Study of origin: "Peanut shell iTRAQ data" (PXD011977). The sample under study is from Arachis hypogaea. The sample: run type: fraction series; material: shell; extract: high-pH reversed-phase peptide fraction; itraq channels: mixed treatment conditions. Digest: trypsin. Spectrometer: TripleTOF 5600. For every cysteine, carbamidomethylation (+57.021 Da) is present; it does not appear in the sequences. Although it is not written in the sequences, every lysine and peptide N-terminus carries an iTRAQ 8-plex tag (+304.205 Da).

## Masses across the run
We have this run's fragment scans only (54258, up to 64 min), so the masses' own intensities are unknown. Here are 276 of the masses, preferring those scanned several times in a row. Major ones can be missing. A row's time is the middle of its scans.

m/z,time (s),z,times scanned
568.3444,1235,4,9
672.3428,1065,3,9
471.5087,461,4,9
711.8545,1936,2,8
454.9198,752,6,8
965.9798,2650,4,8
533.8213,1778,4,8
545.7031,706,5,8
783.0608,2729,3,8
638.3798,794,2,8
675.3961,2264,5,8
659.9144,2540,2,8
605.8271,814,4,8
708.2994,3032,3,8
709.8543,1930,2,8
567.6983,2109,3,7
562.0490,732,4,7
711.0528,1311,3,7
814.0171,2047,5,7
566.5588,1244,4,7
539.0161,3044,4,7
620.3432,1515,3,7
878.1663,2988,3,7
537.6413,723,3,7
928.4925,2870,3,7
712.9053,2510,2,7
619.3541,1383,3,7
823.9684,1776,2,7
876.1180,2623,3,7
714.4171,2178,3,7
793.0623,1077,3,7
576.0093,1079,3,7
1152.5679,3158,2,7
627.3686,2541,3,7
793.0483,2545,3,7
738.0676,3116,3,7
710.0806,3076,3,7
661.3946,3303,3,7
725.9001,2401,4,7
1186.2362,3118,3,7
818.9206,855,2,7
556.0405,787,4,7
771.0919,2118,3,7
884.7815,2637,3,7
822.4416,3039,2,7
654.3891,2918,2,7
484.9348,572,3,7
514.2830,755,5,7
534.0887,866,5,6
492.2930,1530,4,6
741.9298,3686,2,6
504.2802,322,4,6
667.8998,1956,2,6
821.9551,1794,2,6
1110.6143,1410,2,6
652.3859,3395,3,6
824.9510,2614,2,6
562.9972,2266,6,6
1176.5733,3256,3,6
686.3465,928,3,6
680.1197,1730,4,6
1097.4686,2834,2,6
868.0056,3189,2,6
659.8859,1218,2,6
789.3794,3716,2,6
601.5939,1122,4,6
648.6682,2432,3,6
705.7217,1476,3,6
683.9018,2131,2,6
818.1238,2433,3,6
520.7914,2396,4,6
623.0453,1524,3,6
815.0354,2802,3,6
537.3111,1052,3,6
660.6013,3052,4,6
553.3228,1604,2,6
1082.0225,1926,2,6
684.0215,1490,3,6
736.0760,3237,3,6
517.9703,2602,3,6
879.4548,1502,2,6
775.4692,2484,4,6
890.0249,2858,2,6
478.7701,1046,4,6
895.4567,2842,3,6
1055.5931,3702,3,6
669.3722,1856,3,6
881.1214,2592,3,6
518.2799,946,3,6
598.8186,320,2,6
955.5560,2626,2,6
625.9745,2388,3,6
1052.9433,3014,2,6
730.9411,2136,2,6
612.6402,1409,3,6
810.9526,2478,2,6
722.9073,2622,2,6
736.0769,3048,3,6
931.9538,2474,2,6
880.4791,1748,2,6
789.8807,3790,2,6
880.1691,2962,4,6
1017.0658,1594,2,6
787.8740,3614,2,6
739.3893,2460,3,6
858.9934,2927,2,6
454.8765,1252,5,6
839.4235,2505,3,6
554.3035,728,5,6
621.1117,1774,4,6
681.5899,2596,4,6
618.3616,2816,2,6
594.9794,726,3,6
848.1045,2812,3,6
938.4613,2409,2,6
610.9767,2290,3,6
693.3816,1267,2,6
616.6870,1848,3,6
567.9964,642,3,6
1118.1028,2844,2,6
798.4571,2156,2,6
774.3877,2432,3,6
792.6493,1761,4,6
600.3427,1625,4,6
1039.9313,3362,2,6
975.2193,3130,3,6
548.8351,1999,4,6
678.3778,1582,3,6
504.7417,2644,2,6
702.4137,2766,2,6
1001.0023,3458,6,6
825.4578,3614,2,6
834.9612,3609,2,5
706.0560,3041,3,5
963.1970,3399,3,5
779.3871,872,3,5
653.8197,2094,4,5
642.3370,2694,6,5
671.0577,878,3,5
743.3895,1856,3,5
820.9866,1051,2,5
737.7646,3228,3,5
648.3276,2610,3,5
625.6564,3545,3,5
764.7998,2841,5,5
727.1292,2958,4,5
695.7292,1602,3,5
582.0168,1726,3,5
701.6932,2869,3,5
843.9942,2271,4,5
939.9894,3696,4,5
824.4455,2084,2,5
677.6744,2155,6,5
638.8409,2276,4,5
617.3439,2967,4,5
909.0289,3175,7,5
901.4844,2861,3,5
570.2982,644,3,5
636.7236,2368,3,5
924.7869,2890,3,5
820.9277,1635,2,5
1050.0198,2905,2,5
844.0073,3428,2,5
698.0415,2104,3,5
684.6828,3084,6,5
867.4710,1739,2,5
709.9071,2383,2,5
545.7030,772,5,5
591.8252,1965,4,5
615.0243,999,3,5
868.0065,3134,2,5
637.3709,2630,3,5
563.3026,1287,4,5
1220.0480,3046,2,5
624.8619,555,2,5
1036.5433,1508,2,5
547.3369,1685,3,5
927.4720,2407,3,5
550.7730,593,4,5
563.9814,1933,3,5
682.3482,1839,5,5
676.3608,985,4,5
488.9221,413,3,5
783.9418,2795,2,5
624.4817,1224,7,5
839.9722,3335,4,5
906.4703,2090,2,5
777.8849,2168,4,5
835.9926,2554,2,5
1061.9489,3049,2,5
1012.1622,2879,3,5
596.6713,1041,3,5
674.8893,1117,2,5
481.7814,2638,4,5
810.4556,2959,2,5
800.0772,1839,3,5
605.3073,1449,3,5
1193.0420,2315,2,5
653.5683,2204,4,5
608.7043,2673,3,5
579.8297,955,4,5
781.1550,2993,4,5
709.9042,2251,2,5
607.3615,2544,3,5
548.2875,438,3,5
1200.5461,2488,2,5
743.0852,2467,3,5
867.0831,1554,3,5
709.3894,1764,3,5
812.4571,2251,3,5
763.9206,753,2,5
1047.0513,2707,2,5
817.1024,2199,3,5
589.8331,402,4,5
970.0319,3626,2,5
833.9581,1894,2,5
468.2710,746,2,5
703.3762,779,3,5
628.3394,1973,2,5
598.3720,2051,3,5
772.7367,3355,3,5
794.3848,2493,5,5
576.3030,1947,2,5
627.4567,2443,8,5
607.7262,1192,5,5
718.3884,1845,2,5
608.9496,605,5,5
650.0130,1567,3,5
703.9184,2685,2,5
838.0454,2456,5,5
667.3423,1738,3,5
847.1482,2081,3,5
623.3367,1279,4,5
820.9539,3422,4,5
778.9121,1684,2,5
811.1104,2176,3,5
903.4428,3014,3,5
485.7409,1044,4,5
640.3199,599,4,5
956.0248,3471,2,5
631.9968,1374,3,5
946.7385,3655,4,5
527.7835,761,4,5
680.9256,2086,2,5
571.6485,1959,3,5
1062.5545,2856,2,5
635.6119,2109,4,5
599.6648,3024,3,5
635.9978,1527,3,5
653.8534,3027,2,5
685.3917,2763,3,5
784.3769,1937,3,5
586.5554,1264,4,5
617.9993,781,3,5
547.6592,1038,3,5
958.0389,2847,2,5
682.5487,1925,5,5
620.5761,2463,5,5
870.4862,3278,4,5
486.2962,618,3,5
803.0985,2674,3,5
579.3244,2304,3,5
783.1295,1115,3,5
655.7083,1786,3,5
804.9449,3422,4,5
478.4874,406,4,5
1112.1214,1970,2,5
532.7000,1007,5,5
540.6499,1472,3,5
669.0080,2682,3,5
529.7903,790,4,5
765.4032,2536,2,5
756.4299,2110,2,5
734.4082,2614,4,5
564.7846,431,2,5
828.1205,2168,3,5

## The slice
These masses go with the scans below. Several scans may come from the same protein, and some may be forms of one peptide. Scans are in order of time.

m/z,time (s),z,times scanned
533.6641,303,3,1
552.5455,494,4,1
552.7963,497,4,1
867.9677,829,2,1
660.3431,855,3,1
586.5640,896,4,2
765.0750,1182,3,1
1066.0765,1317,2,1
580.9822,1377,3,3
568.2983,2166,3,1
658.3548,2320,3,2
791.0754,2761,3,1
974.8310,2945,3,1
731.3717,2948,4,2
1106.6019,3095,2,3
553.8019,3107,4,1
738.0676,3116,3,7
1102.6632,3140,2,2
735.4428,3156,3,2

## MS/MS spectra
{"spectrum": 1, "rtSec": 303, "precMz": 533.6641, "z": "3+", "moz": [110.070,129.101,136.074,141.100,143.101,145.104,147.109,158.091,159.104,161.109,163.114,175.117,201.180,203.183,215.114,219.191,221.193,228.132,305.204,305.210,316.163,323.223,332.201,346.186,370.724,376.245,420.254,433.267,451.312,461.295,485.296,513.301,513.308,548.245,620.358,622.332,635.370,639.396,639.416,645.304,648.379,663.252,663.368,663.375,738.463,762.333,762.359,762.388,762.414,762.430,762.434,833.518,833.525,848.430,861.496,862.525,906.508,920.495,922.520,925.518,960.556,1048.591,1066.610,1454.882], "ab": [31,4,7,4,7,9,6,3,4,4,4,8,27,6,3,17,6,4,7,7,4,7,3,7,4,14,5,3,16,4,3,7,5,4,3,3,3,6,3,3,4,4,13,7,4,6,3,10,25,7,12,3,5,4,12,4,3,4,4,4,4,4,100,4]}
Peaks accounted for:
451.31,y1+
639.40,y3+
738.46,y4+
663.38,b3+
762.43,b4+
861.50,b5+
960.56,b6+
635.37,a3+
305.21,cleaved tag
Sequence: RSDVVVSTK
Match probability: 90%
Close rivals: none
Source protein: Probable voltage-gated potassium channel subunit beta (Ahy_B02g059790, A0A445AHB6)

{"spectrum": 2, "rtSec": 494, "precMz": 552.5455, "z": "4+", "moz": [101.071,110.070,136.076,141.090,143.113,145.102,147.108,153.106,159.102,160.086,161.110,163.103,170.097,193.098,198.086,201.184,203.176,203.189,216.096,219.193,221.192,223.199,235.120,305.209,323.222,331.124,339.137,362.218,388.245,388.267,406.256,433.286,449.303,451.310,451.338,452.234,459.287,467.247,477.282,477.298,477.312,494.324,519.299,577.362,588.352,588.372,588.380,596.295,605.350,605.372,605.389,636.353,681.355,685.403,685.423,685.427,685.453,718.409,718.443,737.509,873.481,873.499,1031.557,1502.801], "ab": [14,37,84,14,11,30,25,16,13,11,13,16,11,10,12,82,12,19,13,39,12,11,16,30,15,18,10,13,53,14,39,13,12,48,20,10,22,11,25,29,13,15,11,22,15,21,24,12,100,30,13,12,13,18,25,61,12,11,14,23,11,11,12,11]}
Peaks accounted for:
451.31,y1+
588.38,y2+
685.43,y3+
873.50,y5+
1031.56,y7+
681.36,y10++
406.26,b1+
477.30,b2+
605.35,b3+
718.44,b4+
459.29,b2-H2O+
449.30,a2+
577.36,a3+
198.09,SAG-H2O internal
216.10,SAG internal
331.12,SQD internal
101.07,Imm-Q
110.07,Imm-H
Sequence: TAQIQSQDSAGMPHK
Match probability: 99%
Close rivals: none
Source protein: EIPR1-like beta-propeller domain-containing protein (Ahy_A01g002730, A0A445ERI0)

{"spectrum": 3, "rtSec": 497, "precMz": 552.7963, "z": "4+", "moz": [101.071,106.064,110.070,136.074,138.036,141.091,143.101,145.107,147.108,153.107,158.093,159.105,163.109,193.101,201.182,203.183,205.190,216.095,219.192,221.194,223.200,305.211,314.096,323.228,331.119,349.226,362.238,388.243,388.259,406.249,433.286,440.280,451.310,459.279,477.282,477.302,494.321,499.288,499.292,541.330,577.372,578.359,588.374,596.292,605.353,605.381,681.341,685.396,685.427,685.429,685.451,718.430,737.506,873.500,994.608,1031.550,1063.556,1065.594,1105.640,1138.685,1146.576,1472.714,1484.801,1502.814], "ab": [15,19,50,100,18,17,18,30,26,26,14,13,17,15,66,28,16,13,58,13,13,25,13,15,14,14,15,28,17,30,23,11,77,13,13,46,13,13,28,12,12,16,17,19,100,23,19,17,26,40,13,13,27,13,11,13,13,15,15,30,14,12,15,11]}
Peaks accounted for:
451.31,y1+
588.37,y2+
685.43,y3+
873.50,y5+
1031.55,y7+
1146.58,y8+
681.34,y10++
477.30,b2+
605.35,b3+
718.43,b4+
1472.71,y11-NH3+
459.28,b2-H2O+
577.37,a3+
216.10,SAG internal
101.07,Imm-Q
110.07,Imm-H
305.21,cleaved tag
Sequence: TAQIQSQDSAGMPHK selected as M+1
Match probability: 95%
Close rivals: none
Source protein: EIPR1-like beta-propeller domain-containing protein (Ahy_A01g002730, A0A445ERI0)

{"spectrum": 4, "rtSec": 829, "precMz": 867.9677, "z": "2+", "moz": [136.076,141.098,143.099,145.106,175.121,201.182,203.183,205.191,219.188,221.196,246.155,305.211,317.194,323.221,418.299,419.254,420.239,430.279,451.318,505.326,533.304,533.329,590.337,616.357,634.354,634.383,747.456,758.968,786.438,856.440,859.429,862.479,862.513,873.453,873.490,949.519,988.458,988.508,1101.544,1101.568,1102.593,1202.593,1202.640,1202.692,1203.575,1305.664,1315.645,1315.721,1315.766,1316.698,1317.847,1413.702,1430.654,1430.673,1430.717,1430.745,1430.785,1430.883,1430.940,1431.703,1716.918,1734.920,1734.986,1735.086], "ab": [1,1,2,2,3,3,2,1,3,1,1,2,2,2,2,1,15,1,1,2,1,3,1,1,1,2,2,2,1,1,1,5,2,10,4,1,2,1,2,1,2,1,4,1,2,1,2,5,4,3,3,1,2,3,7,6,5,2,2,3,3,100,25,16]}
Peaks accounted for: none
Sequence: none found

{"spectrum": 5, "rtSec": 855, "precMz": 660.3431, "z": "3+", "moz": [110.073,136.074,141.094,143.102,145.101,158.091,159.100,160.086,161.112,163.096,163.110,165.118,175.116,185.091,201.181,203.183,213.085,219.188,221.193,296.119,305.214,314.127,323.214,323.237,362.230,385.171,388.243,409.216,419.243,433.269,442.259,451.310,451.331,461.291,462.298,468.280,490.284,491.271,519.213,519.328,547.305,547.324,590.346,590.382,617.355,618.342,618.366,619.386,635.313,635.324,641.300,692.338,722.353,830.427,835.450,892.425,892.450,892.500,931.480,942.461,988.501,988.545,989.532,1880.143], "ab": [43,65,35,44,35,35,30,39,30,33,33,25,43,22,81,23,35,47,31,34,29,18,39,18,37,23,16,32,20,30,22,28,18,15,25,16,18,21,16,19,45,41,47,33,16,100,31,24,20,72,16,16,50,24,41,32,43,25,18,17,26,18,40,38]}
Peaks accounted for:
175.12,y1+
409.22,y3+
635.31,y5+
722.35,y6+
892.45,y8+
362.23,b1+
490.28,b2+
547.31,b3+
618.34,b4+
830.43,b6+
931.48,b7+
988.50,b8+
158.09,y1-NH3+
462.30,a2+
519.33,a3+
385.17,APDT internal
136.07,Imm-Y
Sequence: GQGAPDTGVGLSPEAYR
Match probability: 99%
Close rivals: none
Source protein: RNA helicase (Ahy_A05g023454, A0A445D3E6)

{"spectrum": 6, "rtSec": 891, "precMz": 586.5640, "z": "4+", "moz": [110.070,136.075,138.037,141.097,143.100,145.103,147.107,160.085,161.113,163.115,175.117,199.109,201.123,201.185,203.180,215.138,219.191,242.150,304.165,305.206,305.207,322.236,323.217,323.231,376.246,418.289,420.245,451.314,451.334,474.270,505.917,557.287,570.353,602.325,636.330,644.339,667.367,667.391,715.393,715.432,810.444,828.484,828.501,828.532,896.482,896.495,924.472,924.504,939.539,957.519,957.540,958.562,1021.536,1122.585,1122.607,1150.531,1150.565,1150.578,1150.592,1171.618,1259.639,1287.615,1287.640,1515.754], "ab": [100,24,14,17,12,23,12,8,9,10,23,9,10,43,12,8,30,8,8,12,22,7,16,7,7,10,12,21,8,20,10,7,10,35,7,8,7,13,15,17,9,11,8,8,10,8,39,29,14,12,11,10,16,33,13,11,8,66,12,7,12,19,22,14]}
Peaks accounted for:
175.12,y1+
304.17,y2+
474.27,y4+
602.33,y5+
828.50,y7+
957.54,y8+
810.44,b4+
924.47,b5+
1021.54,b6+
1150.58,b7+
1287.64,b8+
1515.75,b10+
505.92,b10+++
939.54,y8-H2O+
896.50,a5+
1122.59,a7+
1259.64,a8+
110.07,Imm-H
136.08,Imm-Y
Sequence: YRGENPEHVEIIQGIER
Match probability: 99%
Close rivals: none
Source protein: Methyltransferase (Ahy_A07g034760, A0A445CCX5)

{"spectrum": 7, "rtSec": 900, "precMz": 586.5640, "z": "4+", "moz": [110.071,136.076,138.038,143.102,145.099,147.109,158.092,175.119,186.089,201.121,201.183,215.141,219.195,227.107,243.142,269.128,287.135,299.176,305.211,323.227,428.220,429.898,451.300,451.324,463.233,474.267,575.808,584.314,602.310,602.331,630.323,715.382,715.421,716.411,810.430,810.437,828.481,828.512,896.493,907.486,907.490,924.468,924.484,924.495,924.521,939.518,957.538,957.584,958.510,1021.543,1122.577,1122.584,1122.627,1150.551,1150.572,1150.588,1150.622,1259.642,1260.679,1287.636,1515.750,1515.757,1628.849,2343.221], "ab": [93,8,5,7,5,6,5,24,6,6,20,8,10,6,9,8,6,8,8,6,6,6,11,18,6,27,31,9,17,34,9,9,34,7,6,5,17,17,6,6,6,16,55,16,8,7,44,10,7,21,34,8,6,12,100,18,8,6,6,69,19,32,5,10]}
The same precursor as scan 6 and at about the same time. Shared peaks include that scan's b6+, b7+, b8+, b10+, y1+, y4+, y5+ and y8+.
Peaks accounted for:
175.12,y1+
474.27,y4+
602.33,y5+
715.42,y6+
828.48,y7+
957.54,y8+
810.44,b4+
924.48,b5+
1021.54,b6+
1150.57,b7+
1287.64,b8+
1515.75,b10+
1628.85,b11+
158.09,y1-NH3+
287.14,y2-NH3+
584.31,y5-H2O+
939.52,y8-H2O+
896.49,a5+
1122.58,a7+
1259.64,a8+
186.09,QG internal
463.23,PEHV internal
110.07,Imm-H
136.08,Imm-Y
305.21,cleaved tag
Sequence: YRGENPEHVEIIQGIER
Match probability: 99%
Close rivals: none
Source protein: Methyltransferase (Ahy_A07g034760, A0A445CCX5)

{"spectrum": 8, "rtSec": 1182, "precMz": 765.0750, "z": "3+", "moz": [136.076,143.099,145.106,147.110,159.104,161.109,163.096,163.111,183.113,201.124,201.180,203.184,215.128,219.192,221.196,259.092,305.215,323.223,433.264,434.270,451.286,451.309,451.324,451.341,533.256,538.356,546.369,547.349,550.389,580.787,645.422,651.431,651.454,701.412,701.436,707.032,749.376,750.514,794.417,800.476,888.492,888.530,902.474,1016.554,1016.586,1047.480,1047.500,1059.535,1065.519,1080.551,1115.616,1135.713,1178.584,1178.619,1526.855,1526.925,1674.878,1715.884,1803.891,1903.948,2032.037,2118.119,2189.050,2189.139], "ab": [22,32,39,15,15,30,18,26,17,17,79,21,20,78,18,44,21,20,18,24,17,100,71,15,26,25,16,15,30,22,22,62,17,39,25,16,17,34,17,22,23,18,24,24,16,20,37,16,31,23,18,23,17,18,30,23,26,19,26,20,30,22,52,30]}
Peaks accounted for:
451.32,y1+
538.36,y2+
701.41,y3+
800.48,y4+
1016.55,y6+
1115.62,y7+
749.38,b4+
1065.52,b7+
1178.58,b8+
1526.86,y11-H2O+
1047.50,b7-H2O+
136.08,Imm-Y
Sequence: NTDNSQTLVSEVYSK
Match probability: 99%
Close rivals: none
Source protein: Cleavage and polyadenylation specificity factor 160 kDa subunit (Ahy_A05g023881, A0A445D4U0)

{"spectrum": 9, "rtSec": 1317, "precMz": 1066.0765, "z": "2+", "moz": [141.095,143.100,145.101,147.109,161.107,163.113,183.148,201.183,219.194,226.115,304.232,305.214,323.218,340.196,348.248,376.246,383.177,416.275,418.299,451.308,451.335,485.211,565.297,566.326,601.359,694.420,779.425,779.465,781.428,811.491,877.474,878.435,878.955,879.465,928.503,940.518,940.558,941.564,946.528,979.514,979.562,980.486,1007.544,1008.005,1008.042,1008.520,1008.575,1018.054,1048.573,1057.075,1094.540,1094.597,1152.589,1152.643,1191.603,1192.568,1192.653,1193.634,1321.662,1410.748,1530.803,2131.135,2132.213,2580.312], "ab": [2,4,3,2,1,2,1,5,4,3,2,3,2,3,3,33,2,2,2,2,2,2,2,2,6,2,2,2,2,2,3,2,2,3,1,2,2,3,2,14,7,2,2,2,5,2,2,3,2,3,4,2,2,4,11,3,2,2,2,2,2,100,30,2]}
Peaks accounted for:
979.51,y9+
1094.54,y10+
1191.60,y11+
1530.80,y14+
878.44,y16++
376.25,b1+
601.36,b3+
811.49,b5+
940.56,b6+
1152.64,b8+
1057.08,precursor-H2O++
2131.14,precursor+
565.30,PQPIE internal
Sequence: APQPIEPN(deam)AEVTYAGLR
Match probability: 45%
Close rivals: anything else, 55%
Source protein: Glycine-rich protein (Ahy_A05g025637, A0A445D967), if the peptide is right

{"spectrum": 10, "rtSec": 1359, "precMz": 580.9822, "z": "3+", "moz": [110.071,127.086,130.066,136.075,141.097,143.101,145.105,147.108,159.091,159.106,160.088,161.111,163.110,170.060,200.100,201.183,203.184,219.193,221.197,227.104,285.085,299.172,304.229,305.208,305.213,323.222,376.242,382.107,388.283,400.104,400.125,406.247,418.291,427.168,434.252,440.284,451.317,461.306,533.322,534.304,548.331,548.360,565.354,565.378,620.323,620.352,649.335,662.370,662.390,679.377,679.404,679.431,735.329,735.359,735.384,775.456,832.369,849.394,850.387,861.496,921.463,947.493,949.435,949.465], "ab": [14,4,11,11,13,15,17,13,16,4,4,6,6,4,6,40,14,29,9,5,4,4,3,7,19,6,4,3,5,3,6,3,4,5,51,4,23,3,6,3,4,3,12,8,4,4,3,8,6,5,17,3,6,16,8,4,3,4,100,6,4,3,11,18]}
Peaks accounted for:
451.32,y1+
565.35,y2+
679.40,y3+
434.25,b1+
620.32,b2+
735.36,b3+
850.39,b4+
949.47,b5+
548.33,y2-NH3+
662.37,y3-NH3+
775.46,y4-NH3+
832.37,b4-H2O+
921.46,a5+
159.09,Imm-W
305.21,cleaved tag
Sequence: EWDDVLNNK
Match probability: 99%
Close rivals: none
Source protein: Protein SIEVE ELEMENT OCCLUSION B (Ahy_B09g097957, A0A444XQB3)

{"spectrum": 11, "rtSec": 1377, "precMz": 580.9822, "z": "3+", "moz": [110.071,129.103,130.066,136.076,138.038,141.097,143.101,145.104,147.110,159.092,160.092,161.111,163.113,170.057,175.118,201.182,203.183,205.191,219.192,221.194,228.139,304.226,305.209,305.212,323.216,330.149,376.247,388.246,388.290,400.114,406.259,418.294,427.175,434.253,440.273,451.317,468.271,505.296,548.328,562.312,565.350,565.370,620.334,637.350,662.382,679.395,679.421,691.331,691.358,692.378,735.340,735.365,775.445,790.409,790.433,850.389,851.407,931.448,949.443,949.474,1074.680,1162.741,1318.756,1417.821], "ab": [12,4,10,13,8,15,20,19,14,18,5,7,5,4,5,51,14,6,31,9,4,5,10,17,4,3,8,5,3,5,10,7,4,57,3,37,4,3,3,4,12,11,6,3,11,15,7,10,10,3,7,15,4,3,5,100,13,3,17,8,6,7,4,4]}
Same precursor as scan 10 and at about the same time. The peaks in common include scan 10's b1+, b2+, b3+, b4+, y1+ and y3+.
Peaks accounted for:
451.32,y1+
565.37,y2+
679.40,y3+
434.25,b1+
620.33,b2+
735.37,b3+
850.39,b4+
949.44,b5+
548.33,y2-NH3+
662.38,y3-NH3+
931.45,b5-H2O+
406.26,a1+
159.09,Imm-W
305.21,cleaved tag
Sequence: EWDDVLNNK
Match probability: 99%
Close rivals: none
Source protein: Protein SIEVE ELEMENT OCCLUSION B (Ahy_B09g097957, A0A444XQB3)

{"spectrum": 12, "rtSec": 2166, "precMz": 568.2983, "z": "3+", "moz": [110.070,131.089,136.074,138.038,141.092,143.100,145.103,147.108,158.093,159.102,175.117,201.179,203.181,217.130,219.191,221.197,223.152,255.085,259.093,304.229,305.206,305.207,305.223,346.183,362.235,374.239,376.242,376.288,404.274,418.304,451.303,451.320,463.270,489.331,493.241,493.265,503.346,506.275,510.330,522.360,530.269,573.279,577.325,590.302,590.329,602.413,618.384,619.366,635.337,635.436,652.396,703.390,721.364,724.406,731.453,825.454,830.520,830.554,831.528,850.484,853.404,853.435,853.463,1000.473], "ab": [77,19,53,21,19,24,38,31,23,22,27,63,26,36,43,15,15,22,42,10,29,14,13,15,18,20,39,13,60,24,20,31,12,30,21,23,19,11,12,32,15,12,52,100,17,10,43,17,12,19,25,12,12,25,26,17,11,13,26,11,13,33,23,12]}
Peaks accounted for:
175.12,y1+
346.18,y4+
590.30,y6+
703.39,y7+
362.24,b1+
577.33,b3+
724.41,b4+
853.44,b5+
158.09,y1-NH3+
573.28,y6-NH3+
Sequence: GTNFEFIPFGGGR
Match probability: 99%
Close rivals: none
Source protein: Cytochrome P450 (Ahy_A07g031176, A0A445C339)

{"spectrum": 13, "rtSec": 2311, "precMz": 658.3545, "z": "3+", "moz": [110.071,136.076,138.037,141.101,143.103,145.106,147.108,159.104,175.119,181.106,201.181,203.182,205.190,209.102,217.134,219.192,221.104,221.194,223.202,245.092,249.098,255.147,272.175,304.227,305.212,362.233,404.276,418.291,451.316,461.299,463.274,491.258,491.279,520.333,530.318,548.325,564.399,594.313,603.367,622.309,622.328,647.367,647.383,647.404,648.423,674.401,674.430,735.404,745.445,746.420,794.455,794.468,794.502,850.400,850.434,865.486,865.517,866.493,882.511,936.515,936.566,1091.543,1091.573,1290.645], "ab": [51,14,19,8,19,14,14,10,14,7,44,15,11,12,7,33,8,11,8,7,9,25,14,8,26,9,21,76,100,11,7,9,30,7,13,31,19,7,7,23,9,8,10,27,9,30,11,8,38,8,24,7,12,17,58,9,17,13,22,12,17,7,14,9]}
Peaks accounted for:
175.12,y1+
272.18,y2+
603.37,y5+
674.40,y6+
745.45,y7+
882.51,y8+
362.23,b1+
491.28,b2+
622.31,b3+
735.40,b4+
850.43,b5+
1091.57,b7+
255.15,y2-NH3+
463.27,a2+
594.31,a3+
110.07,Imm-H
305.21,cleaved tag
Sequence: GEMLDLQHAAAFLPR
Match probability: 99%
Close rivals: none
Source protein: L-lactate dehydrogenase (Ahy_A05g024552, A0A445D6Q5)

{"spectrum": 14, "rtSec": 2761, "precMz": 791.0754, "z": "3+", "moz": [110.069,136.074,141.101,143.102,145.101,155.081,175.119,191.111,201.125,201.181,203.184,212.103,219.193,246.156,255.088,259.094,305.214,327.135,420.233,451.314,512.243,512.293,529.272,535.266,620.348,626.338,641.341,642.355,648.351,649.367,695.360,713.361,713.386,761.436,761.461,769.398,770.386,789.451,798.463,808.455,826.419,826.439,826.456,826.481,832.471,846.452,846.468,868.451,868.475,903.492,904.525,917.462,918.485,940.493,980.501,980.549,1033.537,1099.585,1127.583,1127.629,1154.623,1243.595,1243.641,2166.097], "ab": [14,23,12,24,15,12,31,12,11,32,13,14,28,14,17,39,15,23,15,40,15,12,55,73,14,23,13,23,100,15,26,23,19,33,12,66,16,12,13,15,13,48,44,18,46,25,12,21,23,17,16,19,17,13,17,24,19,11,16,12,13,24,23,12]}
Peaks accounted for:
175.12,y1+
246.16,y2+
529.27,y5+
642.36,y6+
846.45,y8+
1243.60,y12+
626.34,b3+
713.39,b4+
826.46,b5+
980.55,b7+
1127.58,b8+
512.24,y5-NH3+
695.36,b4-H2O+
808.46,b5-H2O+
798.46,a5+
305.21,cleaved tag
Sequence: SSFSLPGFPNDAGFLPGEAR selected as M+1
Match probability: 99%
Close rivals: none
Source protein: RING-type domain-containing protein (Ahy_B03g067437, A0A445A6T2)

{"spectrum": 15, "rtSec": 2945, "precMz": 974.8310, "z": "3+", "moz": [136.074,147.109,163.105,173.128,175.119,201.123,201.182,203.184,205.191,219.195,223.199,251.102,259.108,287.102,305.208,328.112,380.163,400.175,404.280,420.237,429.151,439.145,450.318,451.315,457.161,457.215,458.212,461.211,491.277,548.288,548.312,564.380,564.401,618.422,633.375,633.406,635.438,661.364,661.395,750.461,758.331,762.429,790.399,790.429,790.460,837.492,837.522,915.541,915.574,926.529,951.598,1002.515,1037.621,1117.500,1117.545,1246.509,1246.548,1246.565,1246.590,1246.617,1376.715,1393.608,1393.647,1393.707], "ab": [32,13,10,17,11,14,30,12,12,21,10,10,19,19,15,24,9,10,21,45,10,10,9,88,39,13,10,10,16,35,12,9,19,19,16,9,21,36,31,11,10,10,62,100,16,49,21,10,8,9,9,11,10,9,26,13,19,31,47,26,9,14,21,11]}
Peaks accounted for:
451.32,y1+
564.40,y2+
635.44,y3+
750.46,y4+
837.49,y5+
1037.62,y7+
420.24,b1+
491.28,b2+
548.29,b3+
661.40,b4+
790.43,b5+
1002.52,b7+
1117.55,b8+
1246.57,b9+
1393.65,b10+
618.42,y3-NH3+
762.43,a5+
173.13,SL-CO internal
201.12,SL internal
251.10,YS internal
328.11,PDD internal
136.07,Imm-Y
Sequence: DAGIEPDDEFYSLESISDAIK
Match probability: 99%
Close rivals: none
Source protein: Uncharacterized protein (Ahy_A05g024271, A0A445D5I0)

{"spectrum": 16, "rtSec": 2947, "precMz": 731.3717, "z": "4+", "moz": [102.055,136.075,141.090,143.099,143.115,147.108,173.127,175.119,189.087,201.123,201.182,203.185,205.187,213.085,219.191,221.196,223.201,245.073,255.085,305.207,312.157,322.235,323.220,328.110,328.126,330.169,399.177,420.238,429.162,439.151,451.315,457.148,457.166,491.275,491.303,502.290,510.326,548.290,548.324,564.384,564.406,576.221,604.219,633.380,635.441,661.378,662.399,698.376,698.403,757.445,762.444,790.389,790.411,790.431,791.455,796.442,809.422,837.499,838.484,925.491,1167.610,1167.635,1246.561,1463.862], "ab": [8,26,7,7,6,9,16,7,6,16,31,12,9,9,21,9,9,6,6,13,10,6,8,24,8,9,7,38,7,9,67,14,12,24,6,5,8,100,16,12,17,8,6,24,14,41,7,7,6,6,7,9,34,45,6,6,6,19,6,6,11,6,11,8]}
The same neutral mass as scan 15, in a different charge state and at about the same time. Shared peaks include scan 15's b2+, b3+, b5+, b9+, y1+, y2+, y3+ and y5+.
Peaks accounted for:
451.32,y1+
564.41,y2+
635.44,y3+
837.50,y5+
420.24,b1+
491.28,b2+
548.29,b3+
661.38,b4+
790.43,b5+
1246.56,b9+
633.38,a4+
173.13,SL-CO internal
201.12,SL internal
213.09,PD internal
328.11,PDD internal
604.22,PDDEF internal
102.06,Imm-E
136.08,Imm-Y
Sequence: DAGIEPDDEFYSLESISDAIK
Match probability: 99%
Close rivals: none
Source protein: Uncharacterized protein (Ahy_A05g024271, A0A445D5I0)

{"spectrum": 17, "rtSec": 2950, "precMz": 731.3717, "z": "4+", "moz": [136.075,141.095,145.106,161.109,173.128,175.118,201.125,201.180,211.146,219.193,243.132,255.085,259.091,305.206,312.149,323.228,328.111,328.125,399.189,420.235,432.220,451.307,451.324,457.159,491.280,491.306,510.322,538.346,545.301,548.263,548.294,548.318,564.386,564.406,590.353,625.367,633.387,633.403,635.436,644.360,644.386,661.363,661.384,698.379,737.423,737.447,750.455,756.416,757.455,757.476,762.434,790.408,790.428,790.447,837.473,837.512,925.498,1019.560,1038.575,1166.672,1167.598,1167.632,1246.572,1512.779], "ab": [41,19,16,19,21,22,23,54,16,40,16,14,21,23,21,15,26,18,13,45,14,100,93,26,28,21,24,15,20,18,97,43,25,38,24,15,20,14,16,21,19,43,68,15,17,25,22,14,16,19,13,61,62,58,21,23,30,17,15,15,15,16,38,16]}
The same precursor as scan 16 and at about the same time. Shared peaks include that scan's b3+, b4+, b5+, b9+, y1+, y2+, y3+ and y5+.
Peaks accounted for:
451.32,y1+
564.41,y2+
635.44,y3+
750.46,y4+
837.51,y5+
1166.67,y8+
420.24,b1+
491.28,b2+
548.29,b3+
661.38,b4+
790.43,b5+
1246.57,b9+
756.42,y11-H2O++
633.39,a4+
762.43,a5+
457.16,EPDD internal
136.08,Imm-Y
Sequence: DAGIEPDDEFYSLESISDAIK
Match probability: 99%
Close rivals: none
Source protein: Uncharacterized protein (Ahy_A05g024271, A0A445D5I0)

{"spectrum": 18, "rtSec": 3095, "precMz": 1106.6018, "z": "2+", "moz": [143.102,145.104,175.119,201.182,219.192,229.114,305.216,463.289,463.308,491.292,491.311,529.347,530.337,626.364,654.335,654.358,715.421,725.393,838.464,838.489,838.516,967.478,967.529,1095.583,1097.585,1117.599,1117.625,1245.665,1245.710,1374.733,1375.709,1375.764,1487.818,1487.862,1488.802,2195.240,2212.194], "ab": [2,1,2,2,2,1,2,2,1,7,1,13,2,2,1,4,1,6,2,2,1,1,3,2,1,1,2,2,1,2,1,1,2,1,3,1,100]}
Peaks accounted for:
175.12,y1+
529.35,y5+
715.42,y7+
1117.63,y11+
1245.67,y12+
1374.73,y13+
1487.82,y14+
491.29,b1+
654.36,b2+
725.39,b3+
838.49,b4+
967.53,b5+
1095.58,b6+
463.29,a1+
626.36,a2+
1097.59,precursor-H2O++
2212.19,precursor+
305.22,cleaved tag
Sequence: WYALEQSTTLADAGLIR
Match probability: 99%
Close rivals: none
Source protein: Protein SIEVE ELEMENT OCCLUSION B (Ahy_B09g097957, A0A444XQB3)

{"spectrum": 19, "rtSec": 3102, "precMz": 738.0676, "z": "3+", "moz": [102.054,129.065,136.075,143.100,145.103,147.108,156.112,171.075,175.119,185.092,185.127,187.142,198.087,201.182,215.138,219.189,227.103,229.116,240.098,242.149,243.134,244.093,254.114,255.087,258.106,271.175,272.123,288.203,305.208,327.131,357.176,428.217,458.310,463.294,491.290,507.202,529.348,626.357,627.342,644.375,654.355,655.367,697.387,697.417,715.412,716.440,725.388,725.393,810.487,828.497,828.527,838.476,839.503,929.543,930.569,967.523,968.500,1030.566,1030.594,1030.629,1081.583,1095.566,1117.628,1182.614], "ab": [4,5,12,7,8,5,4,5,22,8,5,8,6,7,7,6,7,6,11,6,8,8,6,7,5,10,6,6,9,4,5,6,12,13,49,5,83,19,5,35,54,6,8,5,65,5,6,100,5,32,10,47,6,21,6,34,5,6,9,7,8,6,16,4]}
Same neutral mass as scan 18, in a different charge state and at about the same time. Shared peaks include that scan's b2+, b3+, b4+, b5+, y1+, y5+, y7+ and y11+.
Peaks accounted for:
175.12,y1+
288.20,y2+
458.31,y4+
529.35,y5+
644.38,y6+
715.41,y7+
828.50,y8+
929.54,y9+
1030.59,y10+
1117.63,y11+
491.29,b1+
654.36,b2+
725.39,b3+
838.48,b4+
967.52,b5+
1182.61,b7+
271.18,y2-NH3+
627.34,y6-NH3+
810.49,y8-H2O+
463.29,a1+
626.36,a2+
129.07,AG internal
185.13,AL internal
215.14,TL internal
242.15,AGL internal
243.13,LE internal
244.09,DAG internal
357.18,DAGL internal
102.05,Imm-E
136.08,Imm-Y
Sequence: WYALEQSTTLADAGLIR
Match probability: 99%
Close rivals: none
Source protein: Protein SIEVE ELEMENT OCCLUSION B (Ahy_B09g097957, A0A444XQB3)

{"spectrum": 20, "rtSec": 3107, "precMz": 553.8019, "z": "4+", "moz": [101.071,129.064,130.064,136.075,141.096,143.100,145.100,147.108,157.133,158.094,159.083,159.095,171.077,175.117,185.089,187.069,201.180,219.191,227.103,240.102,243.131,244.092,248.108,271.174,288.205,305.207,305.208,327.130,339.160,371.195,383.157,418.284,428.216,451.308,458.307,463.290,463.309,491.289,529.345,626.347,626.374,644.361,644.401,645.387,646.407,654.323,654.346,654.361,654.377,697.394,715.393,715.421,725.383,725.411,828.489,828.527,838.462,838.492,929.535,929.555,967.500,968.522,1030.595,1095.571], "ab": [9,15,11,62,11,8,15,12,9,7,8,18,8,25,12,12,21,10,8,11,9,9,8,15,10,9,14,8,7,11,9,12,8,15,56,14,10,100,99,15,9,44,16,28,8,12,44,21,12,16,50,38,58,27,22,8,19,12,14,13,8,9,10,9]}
Same neutral mass as scan 19, at another charge and at about the same time. Shared peaks include scan 19's y2+, y4+, y5+, y6+, y7+, y8+, y9+ and y10+.
Peaks accounted for:
175.12,y1+
288.21,y2+
458.31,y4+
529.35,y5+
644.36,y6+
715.42,y7+
828.49,y8+
929.54,y9+
1030.60,y10+
491.29,b1+
654.36,b2+
725.38,b3+
838.46,b4+
967.50,b5+
1095.57,b6+
158.09,y1-NH3+
271.17,y2-NH3+
626.37,y6-H2O+
463.29,a1+
626.35,a2+
697.39,a3+
129.06,AG internal
187.07,AD internal
243.13,LE internal
244.09,DAG internal
101.07,Imm-Q
136.08,Imm-Y
159.10,Imm-W
Sequence: WYALEQSTTLADAGLIR
Match probability: 99%
Close rivals: none
Source protein: Protein SIEVE ELEMENT OCCLUSION B (Ahy_B09g097957, A0A444XQB3)

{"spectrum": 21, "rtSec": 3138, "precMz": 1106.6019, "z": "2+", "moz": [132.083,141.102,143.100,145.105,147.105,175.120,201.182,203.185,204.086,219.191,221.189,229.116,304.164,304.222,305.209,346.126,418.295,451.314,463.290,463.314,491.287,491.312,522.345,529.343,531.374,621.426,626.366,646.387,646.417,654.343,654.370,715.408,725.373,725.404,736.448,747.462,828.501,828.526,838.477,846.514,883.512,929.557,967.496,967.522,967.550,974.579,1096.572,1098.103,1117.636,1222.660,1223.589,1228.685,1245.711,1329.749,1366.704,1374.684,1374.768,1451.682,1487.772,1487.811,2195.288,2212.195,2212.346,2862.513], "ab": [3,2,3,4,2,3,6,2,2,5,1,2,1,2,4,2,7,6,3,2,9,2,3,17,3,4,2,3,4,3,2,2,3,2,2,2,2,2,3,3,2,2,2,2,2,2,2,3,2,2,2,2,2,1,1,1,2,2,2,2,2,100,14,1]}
Same precursor as scan 18. Recurring here: that scan's b3+, b4+, b5+, y1+, y5+, y7+, y11+ and y14+.
Peaks accounted for:
175.12,y1+
529.34,y5+
715.41,y7+
828.50,y8+
929.56,y9+
1117.64,y11+
1487.81,y14+
491.29,b1+
654.34,b2+
725.40,b3+
838.48,b4+
967.52,b5+
1366.70,b9-H2O+
463.29,a1+
626.37,a2+
1098.10,precursor-NH3++
2212.20,precursor+
Sequence: WYALEQSTTLADAGLIR
Match probability: 99%
Close rivals: none
Source protein: Protein SIEVE ELEMENT OCCLUSION B (Ahy_B09g097957, A0A444XQB3)

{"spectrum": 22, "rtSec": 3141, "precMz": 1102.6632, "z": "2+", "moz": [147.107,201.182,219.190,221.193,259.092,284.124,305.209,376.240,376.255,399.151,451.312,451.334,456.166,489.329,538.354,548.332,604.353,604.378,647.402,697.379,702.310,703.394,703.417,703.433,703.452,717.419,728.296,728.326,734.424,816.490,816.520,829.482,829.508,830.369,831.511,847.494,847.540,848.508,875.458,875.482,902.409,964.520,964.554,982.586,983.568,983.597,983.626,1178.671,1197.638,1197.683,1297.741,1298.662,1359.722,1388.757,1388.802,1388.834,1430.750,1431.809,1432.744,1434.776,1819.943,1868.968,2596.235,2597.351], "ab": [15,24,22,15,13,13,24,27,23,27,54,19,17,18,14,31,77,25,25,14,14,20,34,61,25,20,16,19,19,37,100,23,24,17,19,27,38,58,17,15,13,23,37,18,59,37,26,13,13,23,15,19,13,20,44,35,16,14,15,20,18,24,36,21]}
Peaks accounted for:
451.31,y1+
697.38,y3+
964.55,y6+
1178.67,y8+
1388.80,y10+
376.26,b1+
489.33,b2+
604.35,b3+
703.43,b4+
816.52,b5+
548.33,y2-H2O+
305.21,cleaved tag
Sequence: AIDVIPLLTPAVMDK
Match probability: 99%
Close rivals: none
Source protein: Probable voltage-gated potassium channel subunit beta (Ahy_B02g059790, A0A445AHB6)

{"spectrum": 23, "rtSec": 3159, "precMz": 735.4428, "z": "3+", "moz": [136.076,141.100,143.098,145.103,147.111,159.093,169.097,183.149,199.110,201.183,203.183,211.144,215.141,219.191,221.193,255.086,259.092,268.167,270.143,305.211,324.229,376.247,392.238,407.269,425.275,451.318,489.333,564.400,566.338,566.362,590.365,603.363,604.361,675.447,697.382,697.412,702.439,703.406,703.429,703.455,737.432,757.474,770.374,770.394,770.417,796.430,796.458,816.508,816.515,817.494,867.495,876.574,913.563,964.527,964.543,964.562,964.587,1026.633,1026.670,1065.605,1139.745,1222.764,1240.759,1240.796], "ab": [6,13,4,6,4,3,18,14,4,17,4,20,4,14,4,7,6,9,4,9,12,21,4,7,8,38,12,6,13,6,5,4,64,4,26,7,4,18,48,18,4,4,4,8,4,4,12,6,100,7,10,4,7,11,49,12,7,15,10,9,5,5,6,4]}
Same neutral mass as scan 22, in a different charge state and at about the same time. The peaks in common include scan 22's b1+, b2+, b3+, b4+, b5+, y1+, y3+ and y6+.
Peaks accounted for:
451.32,y1+
566.34,y2+
697.38,y3+
796.46,y4+
867.50,y5+
964.54,y6+
1065.61,y7+
376.25,b1+
489.33,b2+
604.36,b3+
703.43,b4+
816.52,b5+
913.56,b6+
1026.63,b7+
1139.75,b8+
1240.80,b9+
1222.76,b9-H2O+
169.10,PA internal
183.15,IP-CO internal
211.14,IP internal
268.17,PAV internal
270.14,TPA internal
324.23,IPL internal
425.28,PLLT internal
305.21,cleaved tag
Sequence: AIDVIPLLTPAVMDK
Match probability: 99%
Close rivals: none
Source protein: Probable voltage-gated potassium channel subunit beta (Ahy_B02g059790, A0A445AHB6)

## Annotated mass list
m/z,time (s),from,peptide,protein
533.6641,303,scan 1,RSDVVVSTK,Probable voltage-gated potassium channel subunit beta (A0A445AHB6)
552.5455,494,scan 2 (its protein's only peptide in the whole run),TAQIQSQDSAGMPHK,EIPR1-like beta-propeller domain-containing protein (A0A445ERI0) (rests on one peptide)
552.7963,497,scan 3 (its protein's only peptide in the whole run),TAQIQSQDSAGMPHK selected as M+1,EIPR1-like beta-propeller domain-containing protein (A0A445ERI0) (rests on one peptide)
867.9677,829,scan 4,unlabelled,-
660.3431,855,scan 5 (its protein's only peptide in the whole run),GQGAPDTGVGLSPEAYR,RNA helicase (A0A445D3E6) (rests on one peptide)
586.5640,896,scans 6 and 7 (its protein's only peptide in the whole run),YRGENPEHVEIIQGIER,Methyltransferase (A0A445CCX5) (rests on one peptide)
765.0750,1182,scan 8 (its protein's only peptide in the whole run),NTDNSQTLVSEVYSK,Cleavage and polyadenylation specificity factor 160 kDa subunit (A0A445D4U0) (rests on one peptide)
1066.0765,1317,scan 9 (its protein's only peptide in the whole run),APQPIEPN(deam)AEVTYAGLR (only a guess),"Glycine-rich protein (A0A445D967), if the peptide is right (rests on one peptide)"
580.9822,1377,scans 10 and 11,EWDDVLNNK,Protein SIEVE ELEMENT OCCLUSION B (A0A444XQB3)
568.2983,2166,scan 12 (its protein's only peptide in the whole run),GTNFEFIPFGGGR,Cytochrome P450 (A0A445C339) (rests on one peptide)
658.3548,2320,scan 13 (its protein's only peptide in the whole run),GEMLDLQHAAAFLPR,L-lactate dehydrogenase (A0A445D6Q5) (rests on one peptide)
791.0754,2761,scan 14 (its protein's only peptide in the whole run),SSFSLPGFPNDAGFLPGEAR selected as M+1,RING-type domain-containing protein (A0A445A6T2) (rests on one peptide)
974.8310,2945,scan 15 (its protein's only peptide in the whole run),DAGIEPDDEFYSLESISDAIK,Uncharacterized protein (A0A445D5I0) (rests on one peptide)
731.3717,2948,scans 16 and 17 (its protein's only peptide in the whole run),DAGIEPDDEFYSLESISDAIK,Uncharacterized protein (A0A445D5I0) (rests on one peptide)
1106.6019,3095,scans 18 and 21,WYALEQSTTLADAGLIR,Protein SIEVE ELEMENT OCCLUSION B (A0A444XQB3)
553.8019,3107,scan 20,WYALEQSTTLADAGLIR,Protein SIEVE ELEMENT OCCLUSION B (A0A444XQB3)
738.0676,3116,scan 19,WYALEQSTTLADAGLIR,Protein SIEVE ELEMENT OCCLUSION B (A0A444XQB3)
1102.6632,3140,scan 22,AIDVIPLLTPAVMDK,Probable voltage-gated potassium channel subunit beta (A0A445AHB6)
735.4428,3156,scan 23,AIDVIPLLTPAVMDK,Probable voltage-gated potassium channel subunit beta (A0A445AHB6)

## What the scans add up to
- Scans 1, 22 and 23: 2 peptides of Probable voltage-gated potassium channel subunit beta (Ahy_B02g059790, A0A445AHB6). These scans cover residues 76-84 and 300-314 of its 330 residues.
- Scans 10, 11, 18, 19, 20 and 21: 2 peptides of Protein SIEVE ELEMENT OCCLUSION B (Ahy_B09g097957, A0A444XQB3). These scans cover residues 358-366 and 377-393 of its 656 residues.